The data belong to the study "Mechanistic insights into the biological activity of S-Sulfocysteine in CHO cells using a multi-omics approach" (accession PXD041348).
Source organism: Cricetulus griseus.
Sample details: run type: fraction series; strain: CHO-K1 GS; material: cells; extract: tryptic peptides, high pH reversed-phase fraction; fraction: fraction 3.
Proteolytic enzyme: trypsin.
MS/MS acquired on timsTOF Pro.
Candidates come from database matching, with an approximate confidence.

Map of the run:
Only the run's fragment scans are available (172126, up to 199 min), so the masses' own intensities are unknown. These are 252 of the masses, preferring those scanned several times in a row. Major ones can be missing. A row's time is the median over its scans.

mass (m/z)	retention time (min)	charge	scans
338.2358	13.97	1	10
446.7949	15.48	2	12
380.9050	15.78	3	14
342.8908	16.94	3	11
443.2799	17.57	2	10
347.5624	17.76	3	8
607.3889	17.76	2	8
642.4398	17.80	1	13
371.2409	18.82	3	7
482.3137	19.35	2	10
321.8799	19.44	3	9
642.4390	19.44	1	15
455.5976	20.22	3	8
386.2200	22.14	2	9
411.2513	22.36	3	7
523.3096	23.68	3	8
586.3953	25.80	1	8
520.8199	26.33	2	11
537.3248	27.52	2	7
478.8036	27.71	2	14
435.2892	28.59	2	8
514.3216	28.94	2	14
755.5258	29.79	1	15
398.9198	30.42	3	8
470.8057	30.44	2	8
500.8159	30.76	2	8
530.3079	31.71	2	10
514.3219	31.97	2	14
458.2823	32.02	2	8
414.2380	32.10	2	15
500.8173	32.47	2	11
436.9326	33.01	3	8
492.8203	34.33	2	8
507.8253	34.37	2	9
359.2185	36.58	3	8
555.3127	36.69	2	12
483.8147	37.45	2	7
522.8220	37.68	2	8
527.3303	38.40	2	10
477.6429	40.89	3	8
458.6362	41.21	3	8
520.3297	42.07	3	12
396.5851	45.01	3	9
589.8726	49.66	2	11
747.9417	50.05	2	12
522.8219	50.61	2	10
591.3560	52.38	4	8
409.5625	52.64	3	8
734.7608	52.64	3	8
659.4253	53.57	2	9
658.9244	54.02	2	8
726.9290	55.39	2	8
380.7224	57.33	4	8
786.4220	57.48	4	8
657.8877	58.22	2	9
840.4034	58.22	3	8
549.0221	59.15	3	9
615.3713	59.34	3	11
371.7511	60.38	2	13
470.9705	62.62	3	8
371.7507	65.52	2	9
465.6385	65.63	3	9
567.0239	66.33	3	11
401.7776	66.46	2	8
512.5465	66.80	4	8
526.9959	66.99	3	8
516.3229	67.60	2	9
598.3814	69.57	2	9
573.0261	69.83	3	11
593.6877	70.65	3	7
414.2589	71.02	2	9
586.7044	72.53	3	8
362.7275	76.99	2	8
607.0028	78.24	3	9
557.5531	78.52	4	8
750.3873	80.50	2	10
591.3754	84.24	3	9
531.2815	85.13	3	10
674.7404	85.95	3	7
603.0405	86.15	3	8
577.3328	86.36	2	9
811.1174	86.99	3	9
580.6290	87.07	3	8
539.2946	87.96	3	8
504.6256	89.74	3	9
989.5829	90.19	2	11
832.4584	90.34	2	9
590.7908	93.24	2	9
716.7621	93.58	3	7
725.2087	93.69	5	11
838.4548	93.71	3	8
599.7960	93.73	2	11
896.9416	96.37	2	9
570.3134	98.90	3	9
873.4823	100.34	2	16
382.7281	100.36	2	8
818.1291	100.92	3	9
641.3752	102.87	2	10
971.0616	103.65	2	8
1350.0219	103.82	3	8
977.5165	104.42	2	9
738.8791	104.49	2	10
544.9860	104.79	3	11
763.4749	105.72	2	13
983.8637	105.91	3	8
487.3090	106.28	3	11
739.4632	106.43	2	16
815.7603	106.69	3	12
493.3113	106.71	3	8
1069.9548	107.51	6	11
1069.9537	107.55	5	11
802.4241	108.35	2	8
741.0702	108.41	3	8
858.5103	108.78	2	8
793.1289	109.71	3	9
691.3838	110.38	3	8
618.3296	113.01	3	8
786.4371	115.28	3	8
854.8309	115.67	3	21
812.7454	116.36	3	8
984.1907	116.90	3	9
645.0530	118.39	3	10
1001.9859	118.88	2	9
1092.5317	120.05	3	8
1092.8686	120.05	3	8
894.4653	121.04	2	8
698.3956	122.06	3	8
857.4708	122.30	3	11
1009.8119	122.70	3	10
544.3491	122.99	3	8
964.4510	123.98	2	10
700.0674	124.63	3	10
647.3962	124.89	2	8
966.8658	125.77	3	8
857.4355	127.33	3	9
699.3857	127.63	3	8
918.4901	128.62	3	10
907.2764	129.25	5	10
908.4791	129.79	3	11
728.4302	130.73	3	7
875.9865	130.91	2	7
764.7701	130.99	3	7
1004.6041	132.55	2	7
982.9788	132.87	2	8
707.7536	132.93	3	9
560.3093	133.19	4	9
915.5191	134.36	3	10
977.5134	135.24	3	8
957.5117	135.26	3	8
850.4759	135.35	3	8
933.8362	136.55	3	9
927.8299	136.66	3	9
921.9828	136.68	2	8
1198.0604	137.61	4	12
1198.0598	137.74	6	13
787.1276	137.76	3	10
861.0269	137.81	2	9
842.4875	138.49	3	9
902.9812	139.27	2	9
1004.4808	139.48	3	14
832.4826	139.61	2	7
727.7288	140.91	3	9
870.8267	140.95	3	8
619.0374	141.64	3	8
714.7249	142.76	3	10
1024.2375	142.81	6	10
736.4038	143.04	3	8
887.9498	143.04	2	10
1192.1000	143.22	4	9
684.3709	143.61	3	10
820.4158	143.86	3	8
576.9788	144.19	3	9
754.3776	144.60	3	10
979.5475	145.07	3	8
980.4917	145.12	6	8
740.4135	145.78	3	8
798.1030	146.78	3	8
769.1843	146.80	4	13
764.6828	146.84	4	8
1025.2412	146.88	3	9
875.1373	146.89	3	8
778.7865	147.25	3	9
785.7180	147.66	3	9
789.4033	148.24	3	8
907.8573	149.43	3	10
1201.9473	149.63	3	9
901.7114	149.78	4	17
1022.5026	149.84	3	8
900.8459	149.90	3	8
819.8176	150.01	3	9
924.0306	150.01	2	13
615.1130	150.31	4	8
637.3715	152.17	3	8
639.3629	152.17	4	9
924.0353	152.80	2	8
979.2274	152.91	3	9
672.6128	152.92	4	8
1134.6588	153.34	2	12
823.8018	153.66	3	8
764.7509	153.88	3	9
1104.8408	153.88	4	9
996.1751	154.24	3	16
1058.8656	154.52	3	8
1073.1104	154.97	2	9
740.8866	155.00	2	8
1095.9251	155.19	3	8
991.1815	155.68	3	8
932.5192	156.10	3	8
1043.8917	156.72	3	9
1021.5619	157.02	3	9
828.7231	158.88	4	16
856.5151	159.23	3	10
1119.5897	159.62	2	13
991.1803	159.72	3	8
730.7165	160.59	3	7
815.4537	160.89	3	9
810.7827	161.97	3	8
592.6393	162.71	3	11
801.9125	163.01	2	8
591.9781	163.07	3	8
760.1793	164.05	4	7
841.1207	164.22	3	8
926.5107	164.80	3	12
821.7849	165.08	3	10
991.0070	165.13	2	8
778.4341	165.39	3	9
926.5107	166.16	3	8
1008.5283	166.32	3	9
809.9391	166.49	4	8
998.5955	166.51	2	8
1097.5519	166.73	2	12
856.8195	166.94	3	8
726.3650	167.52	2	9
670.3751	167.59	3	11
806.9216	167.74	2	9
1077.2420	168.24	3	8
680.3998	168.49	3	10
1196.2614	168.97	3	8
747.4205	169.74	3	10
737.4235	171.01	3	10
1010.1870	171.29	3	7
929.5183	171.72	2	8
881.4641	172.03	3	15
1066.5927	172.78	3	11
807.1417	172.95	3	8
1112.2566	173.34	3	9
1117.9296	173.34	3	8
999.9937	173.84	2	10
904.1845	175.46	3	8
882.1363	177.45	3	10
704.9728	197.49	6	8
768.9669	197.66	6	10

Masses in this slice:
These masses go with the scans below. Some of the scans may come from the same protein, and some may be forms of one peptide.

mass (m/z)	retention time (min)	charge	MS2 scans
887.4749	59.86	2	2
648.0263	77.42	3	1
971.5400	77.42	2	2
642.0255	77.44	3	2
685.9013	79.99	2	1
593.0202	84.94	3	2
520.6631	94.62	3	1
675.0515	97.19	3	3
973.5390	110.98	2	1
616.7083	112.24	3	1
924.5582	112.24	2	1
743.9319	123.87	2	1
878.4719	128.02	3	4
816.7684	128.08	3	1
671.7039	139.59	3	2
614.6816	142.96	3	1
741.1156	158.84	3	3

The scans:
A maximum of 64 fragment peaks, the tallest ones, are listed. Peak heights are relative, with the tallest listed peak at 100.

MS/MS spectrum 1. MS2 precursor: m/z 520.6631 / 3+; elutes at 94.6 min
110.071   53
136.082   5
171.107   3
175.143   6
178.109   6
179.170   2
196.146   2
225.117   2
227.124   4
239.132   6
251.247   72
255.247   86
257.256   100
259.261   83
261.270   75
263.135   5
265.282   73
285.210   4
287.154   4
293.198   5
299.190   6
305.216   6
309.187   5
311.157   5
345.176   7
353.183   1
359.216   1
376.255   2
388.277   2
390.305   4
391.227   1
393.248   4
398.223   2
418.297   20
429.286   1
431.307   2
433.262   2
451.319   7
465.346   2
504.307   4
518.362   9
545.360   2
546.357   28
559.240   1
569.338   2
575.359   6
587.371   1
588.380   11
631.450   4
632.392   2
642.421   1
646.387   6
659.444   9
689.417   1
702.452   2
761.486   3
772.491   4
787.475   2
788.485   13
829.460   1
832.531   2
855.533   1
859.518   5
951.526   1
Putative peptide: (+304.21)-LQLEAIHK(+304.21)
Match probability: 90%
From: General transcription factor 3C polypeptide 2 (Gtf3c2, A0A8C2MDF3)
Assignments: 110.071 [imm(H)], 305.216 [intact tag], 390.305 [a1], 418.297 [b1], 451.319 [y1], 518.362 [a2], 546.357 [b2], 588.380 [y2], 631.450 [a3], 642.421 [b3-NH3], 659.444 [b3], 772.491 [y4], 788.485 [b4], 859.518 [b5]

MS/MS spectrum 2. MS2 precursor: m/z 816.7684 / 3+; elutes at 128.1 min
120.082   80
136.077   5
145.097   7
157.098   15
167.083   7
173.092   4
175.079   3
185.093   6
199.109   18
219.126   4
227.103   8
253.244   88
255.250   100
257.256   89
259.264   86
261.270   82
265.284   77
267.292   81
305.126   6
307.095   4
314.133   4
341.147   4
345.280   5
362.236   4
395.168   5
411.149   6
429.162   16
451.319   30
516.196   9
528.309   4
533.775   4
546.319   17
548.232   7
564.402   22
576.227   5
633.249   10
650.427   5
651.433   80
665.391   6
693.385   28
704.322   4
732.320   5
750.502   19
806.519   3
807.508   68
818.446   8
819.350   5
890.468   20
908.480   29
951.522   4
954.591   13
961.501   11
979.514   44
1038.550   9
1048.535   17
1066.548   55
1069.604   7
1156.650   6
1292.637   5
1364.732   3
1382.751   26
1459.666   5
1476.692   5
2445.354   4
Putative peptide: (+304.21)-GPSFNTASPESDFGVSLK(+304.21)
Match probability: 99%
From: Neuroblast differentiation-associated protein AHNAK isoform X20 (Ahnak, A0A9J7GVT0)
Assignments: 120.082 [imm(F)], 314.133 [SPE internal], 362.236 [b1], 429.162 [PESD internal], 451.319 [y1], 528.309 [b3-H2O], 546.319 [b3], 564.402 [y2], 576.227 [PESDF internal], 633.249 [PESDFG internal], 651.433 [y3], 665.391 [a4], 693.385 [b4], 750.502 [y4], 890.468 [b6-H2O], 908.480 [b6], 951.522 [a7], 954.591 [y6], 961.501 [b7-H2O], 979.514 [b7], 1038.550 [a8], 1048.535 [b8-H2O], 1066.548 [b8], 1156.650 [y8], 1292.637 [b10], 1364.732 [y10-H2O], 1382.751 [y10], 1476.692 [b12-H2O]

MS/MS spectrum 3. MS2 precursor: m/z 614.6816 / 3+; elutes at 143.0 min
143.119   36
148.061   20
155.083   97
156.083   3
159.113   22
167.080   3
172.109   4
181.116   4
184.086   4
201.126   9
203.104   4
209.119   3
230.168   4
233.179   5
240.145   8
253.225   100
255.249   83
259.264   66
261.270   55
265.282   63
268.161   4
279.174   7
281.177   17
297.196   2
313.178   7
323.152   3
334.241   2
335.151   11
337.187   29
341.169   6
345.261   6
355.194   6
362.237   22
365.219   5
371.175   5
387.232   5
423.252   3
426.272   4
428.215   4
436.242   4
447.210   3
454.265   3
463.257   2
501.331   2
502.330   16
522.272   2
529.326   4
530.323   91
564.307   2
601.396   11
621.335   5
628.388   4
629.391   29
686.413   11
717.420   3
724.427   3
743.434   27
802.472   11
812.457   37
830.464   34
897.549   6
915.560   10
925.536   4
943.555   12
Putative peptide: (+304.21)-GPAVGGSLPGISVQGLE
Match probability: 99%
From: Neuroblast differentiation-associated protein AHNAK isoform X20 (Ahnak, A0A9J7GVT0)
Assignments: 148.061 [y1], 334.241 [a1], 355.194 [GSLP internal], 362.237 [b1], 428.215 [y4-H2O], 454.265 [PGISV internal], 502.330 [a3], 530.323 [b3], 601.396 [a4], 629.391 [b4], 686.413 [b5], 743.434 [b6], 802.472 [a7], 812.457 [b7-H2O], 830.464 [b7], 915.560 [a8], 925.536 [b8-H2O], 943.555 [b8]

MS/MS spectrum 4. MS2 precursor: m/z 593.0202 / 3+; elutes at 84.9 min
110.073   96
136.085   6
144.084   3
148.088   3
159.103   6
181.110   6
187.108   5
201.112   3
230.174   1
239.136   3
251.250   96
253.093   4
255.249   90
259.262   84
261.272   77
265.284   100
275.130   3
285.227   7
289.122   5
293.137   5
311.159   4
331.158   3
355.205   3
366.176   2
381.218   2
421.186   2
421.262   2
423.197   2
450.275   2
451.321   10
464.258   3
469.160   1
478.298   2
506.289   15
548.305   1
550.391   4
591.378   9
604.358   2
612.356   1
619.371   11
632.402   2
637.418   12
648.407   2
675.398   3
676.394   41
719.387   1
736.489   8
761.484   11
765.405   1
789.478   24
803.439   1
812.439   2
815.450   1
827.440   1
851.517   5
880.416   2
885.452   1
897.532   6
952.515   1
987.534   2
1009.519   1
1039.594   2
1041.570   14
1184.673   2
Putative peptide: (+304.21)-GSGIGLHDVSVK(+304.21)
Match probability: 99%
From: Neuroblast differentiation-associated protein AHNAK isoform X20 (Ahnak, A0A9J7GVT0)
Assignments: 110.073 [imm(H)], 366.176 [LHD internal], 423.197 [GLHD internal], 451.321 [y1], 478.298 [a3], 506.289 [b3], 550.391 [y2], 591.378 [a4], 619.371 [b4], 637.418 [y3], 676.394 [b5], 736.489 [y4], 761.484 [a6], 789.478 [b6], 851.517 [y5], 1041.570 [b8]

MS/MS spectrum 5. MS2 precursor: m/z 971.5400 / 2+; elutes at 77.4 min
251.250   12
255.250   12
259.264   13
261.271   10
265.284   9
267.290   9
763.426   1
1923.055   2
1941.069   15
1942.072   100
Putative peptide: (+304.21)-GGVTGSPEASISGSK(+304.21)
Match probability: 60%
From: Neuroblast differentiation-associated protein AHNAK isoform X20 (Ahnak, A0A9J7GVT0), if the peptide is right
Assignments: 763.426 [b6], 1942.072 [p]

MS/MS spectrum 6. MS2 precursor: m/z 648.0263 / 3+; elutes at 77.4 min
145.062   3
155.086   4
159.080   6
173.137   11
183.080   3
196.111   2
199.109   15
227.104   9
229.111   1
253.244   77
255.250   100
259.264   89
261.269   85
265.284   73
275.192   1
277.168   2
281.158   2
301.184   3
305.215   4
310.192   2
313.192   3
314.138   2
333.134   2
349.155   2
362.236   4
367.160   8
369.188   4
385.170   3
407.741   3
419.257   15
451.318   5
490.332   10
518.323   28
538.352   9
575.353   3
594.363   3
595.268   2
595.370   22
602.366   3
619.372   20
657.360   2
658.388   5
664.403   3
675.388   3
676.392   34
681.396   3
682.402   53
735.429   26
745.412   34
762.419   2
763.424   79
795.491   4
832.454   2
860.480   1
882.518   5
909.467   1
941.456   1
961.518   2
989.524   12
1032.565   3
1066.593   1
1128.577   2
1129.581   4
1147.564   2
Putative peptide: (+304.21)-GGVTGSPEASISGSK(+304.21)
Match probability: 99%
From: Neuroblast differentiation-associated protein AHNAK isoform X20 (Ahnak, A0A9J7GVT0)
Assignments: 305.215 [intact tag], 362.236 [b1], 385.170 [SPEA internal], 419.257 [b2], 451.318 [y1], 490.332 [a3], 518.323 [b3], 538.352 [y2], 595.370 [y3], 619.372 [b4], 658.388 [b5-H2O], 664.403 [y4-H2O], 676.392 [b5], 682.402 [y4], 735.429 [a6], 745.412 [b6-H2O], 762.419 [y13 2+], 763.424 [b6], 795.491 [y5], 860.480 [b7], 882.518 [y6], 989.524 [b8], 1129.581 [b10-H2O]

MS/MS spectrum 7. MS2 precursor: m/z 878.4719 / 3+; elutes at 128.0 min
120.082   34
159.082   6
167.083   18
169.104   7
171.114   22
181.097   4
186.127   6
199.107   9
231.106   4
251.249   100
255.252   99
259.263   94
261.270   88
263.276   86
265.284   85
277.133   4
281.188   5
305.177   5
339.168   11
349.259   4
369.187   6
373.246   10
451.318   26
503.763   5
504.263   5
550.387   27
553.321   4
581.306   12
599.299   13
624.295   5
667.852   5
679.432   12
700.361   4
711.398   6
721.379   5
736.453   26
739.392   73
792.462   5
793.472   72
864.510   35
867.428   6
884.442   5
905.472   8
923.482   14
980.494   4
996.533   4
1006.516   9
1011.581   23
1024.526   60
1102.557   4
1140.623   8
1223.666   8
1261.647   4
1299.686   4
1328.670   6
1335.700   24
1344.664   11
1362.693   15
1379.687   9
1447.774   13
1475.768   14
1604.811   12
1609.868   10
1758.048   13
Putative peptide: (+304.21)-EFSAPSTPTGTLEFAGGEVK(+304.21)
Match probability: 99%
From: Neuroblast differentiation-associated protein AHNAK isoform X20 (Ahnak, A0A9J7GVT0)
Assignments: 120.082 [imm(F)], 451.318 [y1], 550.387 [y2], 599.299 [PTGTLE internal], 679.432 [y3], 711.398 [a4], 721.379 [b4-H2O], 736.453 [y4], 739.392 [b4], 793.472 [y5], 864.510 [y6], 905.472 [b6-H2O], 923.482 [b6], 996.533 [a7], 1006.516 [b7-H2O], 1011.581 [y7], 1024.526 [b7], 1140.623 [y8], 1261.647 [b10-H2O], 1362.693 [b11-H2O], 1475.768 [b12-H2O], 1604.811 [b13-H2O], 1609.868 [y13]

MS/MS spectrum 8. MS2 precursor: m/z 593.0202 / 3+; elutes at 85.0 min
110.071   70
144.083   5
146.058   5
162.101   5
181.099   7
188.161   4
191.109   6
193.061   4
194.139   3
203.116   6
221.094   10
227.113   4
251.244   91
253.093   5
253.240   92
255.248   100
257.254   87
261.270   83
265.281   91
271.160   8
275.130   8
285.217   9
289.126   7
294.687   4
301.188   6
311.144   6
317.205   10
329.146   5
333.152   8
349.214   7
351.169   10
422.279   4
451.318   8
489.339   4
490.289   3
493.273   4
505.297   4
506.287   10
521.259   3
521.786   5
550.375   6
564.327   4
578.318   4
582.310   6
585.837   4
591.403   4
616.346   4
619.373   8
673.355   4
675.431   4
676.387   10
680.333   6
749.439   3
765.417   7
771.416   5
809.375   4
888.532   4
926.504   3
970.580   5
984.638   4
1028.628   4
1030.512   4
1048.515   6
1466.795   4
The same precursor as scan 4 and at about the same time. Shared peaks include that scan's b3, b4, b5 and y1.
Putative peptide: (+304.21)-GSGIGLHDVSVK(+304.21)
Match probability: 90%
From: Neuroblast differentiation-associated protein AHNAK isoform X20 (Ahnak, A0A9J7GVT0)
Assignments: 110.071 [imm(H)], 451.318 [y1], 506.287 [b3], 619.373 [b4], 676.387 [b5], 970.580 [y6-H2O]

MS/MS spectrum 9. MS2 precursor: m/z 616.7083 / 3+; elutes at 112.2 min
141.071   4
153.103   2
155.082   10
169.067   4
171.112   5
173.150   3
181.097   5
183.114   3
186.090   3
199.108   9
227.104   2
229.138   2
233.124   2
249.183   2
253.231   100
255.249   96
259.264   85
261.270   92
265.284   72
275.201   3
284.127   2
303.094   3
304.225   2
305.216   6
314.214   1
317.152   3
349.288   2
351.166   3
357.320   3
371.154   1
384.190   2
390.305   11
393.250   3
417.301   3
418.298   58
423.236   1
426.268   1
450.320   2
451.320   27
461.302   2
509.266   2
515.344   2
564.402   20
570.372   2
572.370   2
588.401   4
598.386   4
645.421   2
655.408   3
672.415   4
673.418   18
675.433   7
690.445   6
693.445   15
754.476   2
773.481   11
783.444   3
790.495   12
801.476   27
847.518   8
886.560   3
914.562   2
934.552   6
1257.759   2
Putative peptide: (+304.21)-LPTGQLSGPEIK(+304.21)
Match probability: 99%
From: Neuroblast differentiation-associated protein AHNAK isoform X20 (Ahnak, A0A9J7GVT0)
Assignments: 305.216 [intact tag], 371.154 [SGPE internal], 390.305 [a1], 418.298 [b1], 451.320 [y1], 515.344 [b2], 564.402 [y2], 588.401 [a3], 598.386 [b3-H2O], 645.421 [a4], 655.408 [b4-H2O], 673.418 [b4], 675.433 [y3-H2O], 693.445 [y3], 773.481 [y4-NH3], 790.495 [y4], 801.476 [b5], 847.518 [y5], 886.560 [a6], 914.562 [b6], 934.552 [y6]

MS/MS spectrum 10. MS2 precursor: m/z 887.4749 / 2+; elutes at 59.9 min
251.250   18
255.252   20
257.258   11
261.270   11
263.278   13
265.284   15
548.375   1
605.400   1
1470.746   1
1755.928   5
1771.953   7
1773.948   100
Putative peptide: (+304.21)-LSSSSSNDSGPK(+304.21)
Match probability: 60%
From: Neuroblast differentiation-associated protein AHNAK isoform X20 (Ahnak, A0A9J7GVT0), if the peptide is right
Assignments: 548.375 [y2], 605.400 [y3], 1773.948 [p]

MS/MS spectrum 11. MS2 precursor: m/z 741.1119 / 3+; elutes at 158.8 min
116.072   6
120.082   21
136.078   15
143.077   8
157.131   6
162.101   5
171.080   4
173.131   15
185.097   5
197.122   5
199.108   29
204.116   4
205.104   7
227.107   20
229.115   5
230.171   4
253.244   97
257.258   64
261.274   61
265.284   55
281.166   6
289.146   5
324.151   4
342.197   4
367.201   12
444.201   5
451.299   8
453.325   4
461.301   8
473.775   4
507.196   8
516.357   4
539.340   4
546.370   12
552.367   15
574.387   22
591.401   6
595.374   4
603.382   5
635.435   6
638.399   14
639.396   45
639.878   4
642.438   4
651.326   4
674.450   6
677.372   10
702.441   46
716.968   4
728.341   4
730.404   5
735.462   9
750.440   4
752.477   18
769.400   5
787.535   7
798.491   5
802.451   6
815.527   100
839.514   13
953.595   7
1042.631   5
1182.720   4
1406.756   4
Putative peptide: (+304.21)-VGIQLPEVELSISTK(+304.21)
Match probability: 99%
From: Neuroblast differentiation-associated protein AHNAK isoform X20 (Ahnak, A0A9J7GVT0)
Assignments: 461.301 [b2], 552.367 [y2], 574.387 [b3], 639.396 [y3], 674.450 [a4], 702.441 [b4], 735.462 [y4-NH3], 752.477 [y4], 787.535 [a5], 798.491 [b5-NH3], 815.527 [b5], 839.514 [y5]

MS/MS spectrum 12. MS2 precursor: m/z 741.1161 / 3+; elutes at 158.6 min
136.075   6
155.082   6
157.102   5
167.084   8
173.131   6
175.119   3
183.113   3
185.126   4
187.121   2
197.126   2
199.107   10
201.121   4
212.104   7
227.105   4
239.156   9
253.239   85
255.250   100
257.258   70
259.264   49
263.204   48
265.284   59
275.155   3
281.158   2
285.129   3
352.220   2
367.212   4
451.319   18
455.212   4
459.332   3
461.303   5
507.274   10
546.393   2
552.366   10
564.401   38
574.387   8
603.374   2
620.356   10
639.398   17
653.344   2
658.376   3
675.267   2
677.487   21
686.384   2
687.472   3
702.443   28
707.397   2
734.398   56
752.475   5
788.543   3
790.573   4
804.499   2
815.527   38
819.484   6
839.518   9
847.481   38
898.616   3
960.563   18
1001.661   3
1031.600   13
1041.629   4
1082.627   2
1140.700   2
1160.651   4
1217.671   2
Same precursor as scan 11 and at about the same time. Shared peaks include scan 11's b2, b3, b4, b5, y2, y3, y4 and y5.
Putative peptide: (+304.21)-VGIQLPEVELSISTK(+304.21)
Match probability: 99%
From: Neuroblast differentiation-associated protein AHNAK isoform X20 (Ahnak, A0A9J7GVT0)
Assignments: 451.319 [y1], 461.303 [b2], 546.393 [a3], 552.366 [y2], 574.387 [b3], 639.398 [y3], 702.443 [b4], 752.475 [y4], 815.527 [b5], 839.518 [y5], 1041.629 [b7], 1140.700 [b8]

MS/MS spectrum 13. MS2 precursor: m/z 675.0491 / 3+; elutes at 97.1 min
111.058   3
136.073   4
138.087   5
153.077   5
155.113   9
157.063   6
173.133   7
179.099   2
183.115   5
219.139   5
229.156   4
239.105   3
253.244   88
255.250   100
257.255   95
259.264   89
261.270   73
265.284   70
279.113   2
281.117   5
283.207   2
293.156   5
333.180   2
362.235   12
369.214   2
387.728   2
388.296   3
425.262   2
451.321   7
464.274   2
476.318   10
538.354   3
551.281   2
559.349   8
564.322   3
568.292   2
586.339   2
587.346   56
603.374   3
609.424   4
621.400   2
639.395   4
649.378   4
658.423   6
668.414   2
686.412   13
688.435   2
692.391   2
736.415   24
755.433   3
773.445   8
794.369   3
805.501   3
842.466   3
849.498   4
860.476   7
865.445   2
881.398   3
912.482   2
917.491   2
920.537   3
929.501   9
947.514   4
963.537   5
Putative peptide: (+304.21)-GPQVSSSLNLDT(-18.01)SK(+304.21)
Match probability: 50%
Other candidates: (+304.21)-GPQVSSSLNLD(-18.01)TSK(+304.21) 35%
The fragments leave the site open.
From: Neuroblast differentiation-associated protein AHNAK isoform X20 (Ahnak, A0A9J7GVT0)
Assignments for the leading candidate: 362.235 [b1], 425.262 [y5 2+], 451.321 [y1], 538.354 [y2], 559.349 [a3], 587.346 [b3], 603.374 [y3-H2O], 621.400 [y3], 658.423 [a4], 668.414 [b4-H2O], 686.412 [b4], 736.415 [y4], 755.433 [b5-H2O], 773.445 [b5], 842.466 [b6-H2O], 849.498 [y5], 860.476 [b6], 929.501 [b7-H2O], 947.514 [b7], 963.537 [y6]

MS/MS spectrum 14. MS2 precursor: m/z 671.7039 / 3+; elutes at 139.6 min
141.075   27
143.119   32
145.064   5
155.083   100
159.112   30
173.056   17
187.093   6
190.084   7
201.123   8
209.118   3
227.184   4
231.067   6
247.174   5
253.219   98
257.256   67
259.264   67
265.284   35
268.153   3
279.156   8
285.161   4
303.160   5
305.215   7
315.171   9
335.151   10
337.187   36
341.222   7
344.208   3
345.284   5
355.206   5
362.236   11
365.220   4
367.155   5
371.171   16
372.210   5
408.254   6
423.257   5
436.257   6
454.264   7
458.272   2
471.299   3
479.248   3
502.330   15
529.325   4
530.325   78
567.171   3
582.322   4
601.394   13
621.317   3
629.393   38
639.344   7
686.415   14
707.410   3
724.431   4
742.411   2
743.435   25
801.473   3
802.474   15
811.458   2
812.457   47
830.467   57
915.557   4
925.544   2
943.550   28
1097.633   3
Compared with scan 3, the neutral mass is about 171.07 Da heavier. Recurring here: that scan's b1, b3, b4, b5, b6, b7 and b8.
Putative peptide: (+304.21)-GPAVGGSLPGISVQGLEGN
Match probability: 99%
From: Neuroblast differentiation-associated protein AHNAK isoform X20 (Ahnak, A0A9J7GVT0)
Assignments: 173.056 [y2-NH3], 190.084 [y2], 305.215 [intact tag], 362.236 [b1], 454.264 [PGISV internal], 502.330 [a3], 530.325 [b3], 582.322 [PGISVQ internal], 601.394 [a4], 629.393 [b4], 686.415 [b5], 743.435 [b6], 802.474 [a7], 812.457 [b7-H2O], 830.467 [b7], 915.557 [a8], 925.544 [b8-H2O], 943.550 [b8], 1097.633 [b10]

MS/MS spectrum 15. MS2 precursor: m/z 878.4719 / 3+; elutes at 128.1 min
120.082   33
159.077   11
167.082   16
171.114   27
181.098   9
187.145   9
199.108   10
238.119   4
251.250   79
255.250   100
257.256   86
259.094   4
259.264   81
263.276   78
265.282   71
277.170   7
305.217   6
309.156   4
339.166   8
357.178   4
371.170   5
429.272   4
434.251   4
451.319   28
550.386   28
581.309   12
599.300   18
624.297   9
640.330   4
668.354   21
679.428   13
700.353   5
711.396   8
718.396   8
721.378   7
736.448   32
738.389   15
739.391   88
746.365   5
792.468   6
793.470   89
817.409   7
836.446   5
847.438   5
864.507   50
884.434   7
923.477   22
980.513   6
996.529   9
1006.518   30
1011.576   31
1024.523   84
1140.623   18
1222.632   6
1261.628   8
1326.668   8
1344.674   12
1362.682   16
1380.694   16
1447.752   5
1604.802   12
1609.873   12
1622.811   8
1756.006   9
Same precursor as scan 7 and at about the same time. The peaks in common include that scan's y2, y3, y4, y5, y6, y7, y8 and y13.
Putative peptide: (+304.21)-EFSAPSTPTGTLEFAGGEVK(+304.21)
Match probability: 99%
From: Neuroblast differentiation-associated protein AHNAK isoform X20 (Ahnak, A0A9J7GVT0)
Assignments: 120.082 [imm(F)], 159.077 [SA internal], 171.114 [TP-CO internal], 181.098 [TP-H2O internal], 199.108 [TP internal], 357.178 [APST internal], 434.251 [b1], 451.319 [y1], 550.386 [y2], 599.300 [PTGTLE internal], 668.354 [b3], 679.428 [y3], 711.396 [a4], 721.378 [b4-H2O], 736.448 [y4], 739.391 [b4], 793.470 [y5], 836.446 [b5], 864.507 [y6], 923.477 [b6], 996.529 [a7], 1006.518 [b7-H2O], 1011.576 [y7], 1024.523 [b7], 1140.623 [y8], 1222.632 [b9], 1261.628 [b10-H2O], 1362.682 [b11-H2O], 1380.694 [b11], 1604.802 [b13-H2O], 1609.873 [y13], 1622.811 [b13]

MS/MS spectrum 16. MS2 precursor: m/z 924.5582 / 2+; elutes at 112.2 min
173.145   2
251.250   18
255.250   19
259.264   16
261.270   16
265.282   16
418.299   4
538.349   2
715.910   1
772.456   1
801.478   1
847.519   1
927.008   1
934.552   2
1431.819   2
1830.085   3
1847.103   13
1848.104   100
Same neutral mass as scan 9, at another charge and at about the same time. Shared peaks include scan 9's b1, b5, y5 and y6.
Putative peptide: (+304.21)-LPTGQLSGPEIK(+304.21)
Match probability: 90%
From: Neuroblast differentiation-associated protein AHNAK isoform X20 (Ahnak, A0A9J7GVT0)
Assignments: 418.299 [b1], 715.910 [y11 2+], 801.478 [b5], 847.519 [y5], 934.552 [y6], 1848.104 [p]

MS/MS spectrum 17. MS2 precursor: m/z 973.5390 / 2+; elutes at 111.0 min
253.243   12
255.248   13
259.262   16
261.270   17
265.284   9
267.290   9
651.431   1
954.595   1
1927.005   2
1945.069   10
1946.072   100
Putative peptide: (+304.21)-TASPESDFGVSLK(+304.21)
Match probability: 60%
From: Neuroblast differentiation-associated protein AHNAK isoform X20 (Ahnak, A0A9J7GVT0), if the peptide is right
Assignments: 651.431 [y3], 954.595 [y6], 1946.072 [p]

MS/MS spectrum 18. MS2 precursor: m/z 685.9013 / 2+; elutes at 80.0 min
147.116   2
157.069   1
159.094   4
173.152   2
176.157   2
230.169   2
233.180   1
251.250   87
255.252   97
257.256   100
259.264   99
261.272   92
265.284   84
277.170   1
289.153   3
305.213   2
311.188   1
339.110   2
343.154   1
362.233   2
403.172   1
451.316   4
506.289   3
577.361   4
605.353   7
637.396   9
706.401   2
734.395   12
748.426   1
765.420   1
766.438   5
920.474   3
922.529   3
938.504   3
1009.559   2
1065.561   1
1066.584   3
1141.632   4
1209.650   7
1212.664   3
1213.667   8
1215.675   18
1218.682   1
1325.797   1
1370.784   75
Putative peptide: (+304.21)-GSGVEWK(+304.21)
Match probability: 90%
From: Neuroblast differentiation-associated protein AHNAK isoform X20 (Ahnak, A0A9J7GVT0)
Assignments: 159.094 [imm(W)], 305.213 [intact tag], 362.233 [b1], 451.316 [y1], 506.289 [b3], 577.361 [a4], 605.353 [b4], 637.396 [y2], 706.401 [a5], 734.395 [b5], 748.426 [y3-H2O], 766.438 [y3], 920.474 [b6], 922.529 [y5], 1009.559 [y6], 1370.784 [p]

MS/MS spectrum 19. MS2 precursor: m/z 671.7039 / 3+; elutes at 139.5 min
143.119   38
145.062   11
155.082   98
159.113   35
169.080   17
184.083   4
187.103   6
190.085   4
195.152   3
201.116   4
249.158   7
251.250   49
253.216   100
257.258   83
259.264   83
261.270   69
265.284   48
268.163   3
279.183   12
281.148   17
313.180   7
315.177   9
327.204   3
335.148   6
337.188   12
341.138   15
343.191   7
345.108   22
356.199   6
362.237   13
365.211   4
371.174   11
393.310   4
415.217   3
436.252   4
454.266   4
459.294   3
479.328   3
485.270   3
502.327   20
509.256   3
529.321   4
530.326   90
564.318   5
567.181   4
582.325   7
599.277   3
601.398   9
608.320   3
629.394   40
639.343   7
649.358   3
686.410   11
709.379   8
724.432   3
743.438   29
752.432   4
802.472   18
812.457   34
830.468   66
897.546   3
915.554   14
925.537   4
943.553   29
The same precursor as scan 14 and at about the same time. Recurring here: that scan's b1, b3, b4, b5, b6, b7, b8 and y2.
Putative peptide: (+304.21)-GPAVGGSLPGISVQGLEGN
Match probability: 99%
From: Neuroblast differentiation-associated protein AHNAK isoform X20 (Ahnak, A0A9J7GVT0)
Assignments: 190.085 [y2], 362.237 [b1], 454.266 [PGISV internal], 459.294 [b2], 502.327 [a3], 530.326 [b3], 582.325 [PGISVQ internal], 599.277 [y6-H2O], 601.398 [a4], 629.394 [b4], 686.410 [b5], 743.438 [b6], 802.472 [a7], 812.457 [b7-H2O], 830.468 [b7], 915.554 [a8], 925.537 [b8-H2O], 943.553 [b8]

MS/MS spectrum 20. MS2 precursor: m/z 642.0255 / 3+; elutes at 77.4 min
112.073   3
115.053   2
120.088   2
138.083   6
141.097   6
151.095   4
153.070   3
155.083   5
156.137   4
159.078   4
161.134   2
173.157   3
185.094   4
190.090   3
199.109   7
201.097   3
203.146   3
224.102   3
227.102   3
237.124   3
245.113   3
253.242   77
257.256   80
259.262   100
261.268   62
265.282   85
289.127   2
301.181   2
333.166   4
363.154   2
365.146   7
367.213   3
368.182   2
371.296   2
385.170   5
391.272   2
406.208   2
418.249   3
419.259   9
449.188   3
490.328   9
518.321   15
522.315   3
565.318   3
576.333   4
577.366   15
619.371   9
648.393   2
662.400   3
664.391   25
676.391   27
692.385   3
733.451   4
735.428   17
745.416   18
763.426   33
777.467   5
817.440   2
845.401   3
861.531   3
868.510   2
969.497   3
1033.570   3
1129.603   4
Relative to scan 6, this peptide measures about 18.00 Da lighter. The peaks in common include scan 6's b2, b3, b4, b5 and b6. Moved by the same mass: scan 6's y3 to 577.366, y4 to 664.391.
Putative peptide: (+304.21)-GGVTGSPEASISGS(-18.01)K(+304.21)
Match probability: 85%
From: Neuroblast differentiation-associated protein AHNAK isoform X20 (Ahnak, A0A9J7GVT0)
Assignments: 385.170 [SPEA internal], 419.259 [b2], 490.328 [a3], 518.321 [b3], 577.366 [y3], 619.371 [b4], 648.393 [a5], 664.391 [y4], 676.391 [b5], 735.428 [a6], 745.416 [b6-H2O], 763.426 [b6], 777.467 [y5], 1129.603 [b10-H2O]

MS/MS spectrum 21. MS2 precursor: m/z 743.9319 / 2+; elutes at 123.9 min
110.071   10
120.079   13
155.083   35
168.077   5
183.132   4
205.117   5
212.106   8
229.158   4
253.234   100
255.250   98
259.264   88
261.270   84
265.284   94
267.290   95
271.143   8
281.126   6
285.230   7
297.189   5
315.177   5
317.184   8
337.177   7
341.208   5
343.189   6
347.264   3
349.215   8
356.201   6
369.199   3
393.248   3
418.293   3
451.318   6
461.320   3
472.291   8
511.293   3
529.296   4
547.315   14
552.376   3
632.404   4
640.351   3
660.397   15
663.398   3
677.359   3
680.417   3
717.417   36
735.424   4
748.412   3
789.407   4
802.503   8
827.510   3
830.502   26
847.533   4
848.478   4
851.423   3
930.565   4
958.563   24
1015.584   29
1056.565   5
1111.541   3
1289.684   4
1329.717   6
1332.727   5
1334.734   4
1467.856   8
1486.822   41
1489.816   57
Putative peptide: (+304.21)-GGQIGLQGPGLSV
Match probability: 85%
From: Neuroblast differentiation-associated protein AHNAK isoform X20 (Ahnak, A0A9J7GVT0)
Assignments: 205.117 [y2], 511.293 [y6-H2O], 529.296 [y6], 547.315 [b3], 632.404 [a4], 660.397 [b4], 717.417 [b5], 735.424 [p-NH3 2+], 802.503 [a6], 830.502 [b6], 930.565 [a7], 958.563 [b7], 1015.584 [b8]

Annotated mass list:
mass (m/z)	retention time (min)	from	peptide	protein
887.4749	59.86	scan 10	(+304.21)-LSSSSSNDSGPK(+304.21) (uncertain)	Ahnak, if the peptide is right
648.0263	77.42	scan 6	(+304.21)-GGVTGSPEASISGSK(+304.21)	Ahnak
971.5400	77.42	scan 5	(+304.21)-GGVTGSPEASISGSK(+304.21) (uncertain)	Ahnak, if the peptide is right
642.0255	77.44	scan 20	(+304.21)-GGVTGSPEASISGS(-18.01)K(+304.21)	Ahnak
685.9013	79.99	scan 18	(+304.21)-GSGVEWK(+304.21)	Ahnak
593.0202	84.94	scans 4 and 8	(+304.21)-GSGIGLHDVSVK(+304.21)	Ahnak
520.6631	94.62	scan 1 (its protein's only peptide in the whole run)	(+304.21)-LQLEAIHK(+304.21)	Gtf3c2 (rests on one peptide)
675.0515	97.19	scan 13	(+304.21)-GPQVSSSLNLDT(-18.01)SK(+304.21) (site uncertain)	Ahnak
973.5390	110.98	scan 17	(+304.21)-TASPESDFGVSLK(+304.21) (uncertain)	Ahnak, if the peptide is right
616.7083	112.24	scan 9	(+304.21)-LPTGQLSGPEIK(+304.21)	Ahnak
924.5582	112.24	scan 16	(+304.21)-LPTGQLSGPEIK(+304.21)	Ahnak
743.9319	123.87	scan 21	(+304.21)-GGQIGLQGPGLSV	Ahnak
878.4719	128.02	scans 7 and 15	(+304.21)-EFSAPSTPTGTLEFAGGEVK(+304.21)	Ahnak
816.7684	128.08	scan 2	(+304.21)-GPSFNTASPESDFGVSLK(+304.21)	Ahnak
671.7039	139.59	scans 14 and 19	(+304.21)-GPAVGGSLPGISVQGLEGN	Ahnak
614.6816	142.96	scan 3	(+304.21)-GPAVGGSLPGISVQGLE	Ahnak
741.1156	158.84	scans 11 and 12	(+304.21)-VGIQLPEVELSISTK(+304.21)	Ahnak

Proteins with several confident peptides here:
- Scans 2, 3, 4, 6, 7, 8, 9, 11, 12, 13, 14, 15, 16, 18, 19, 20 and 21: 11 peptides of Neuroblast differentiation-associated protein AHNAK isoform X20 (Ahnak, A0A9J7GVT0). These scans cover residues 5153-5171, 5186-5197, 5202-5231, 5261-5281, 5299-5311, 5394-5408, 5456-5475 and 5535-5549 of its 5551 residues. Scans 5, 10 and 17 may belong here too.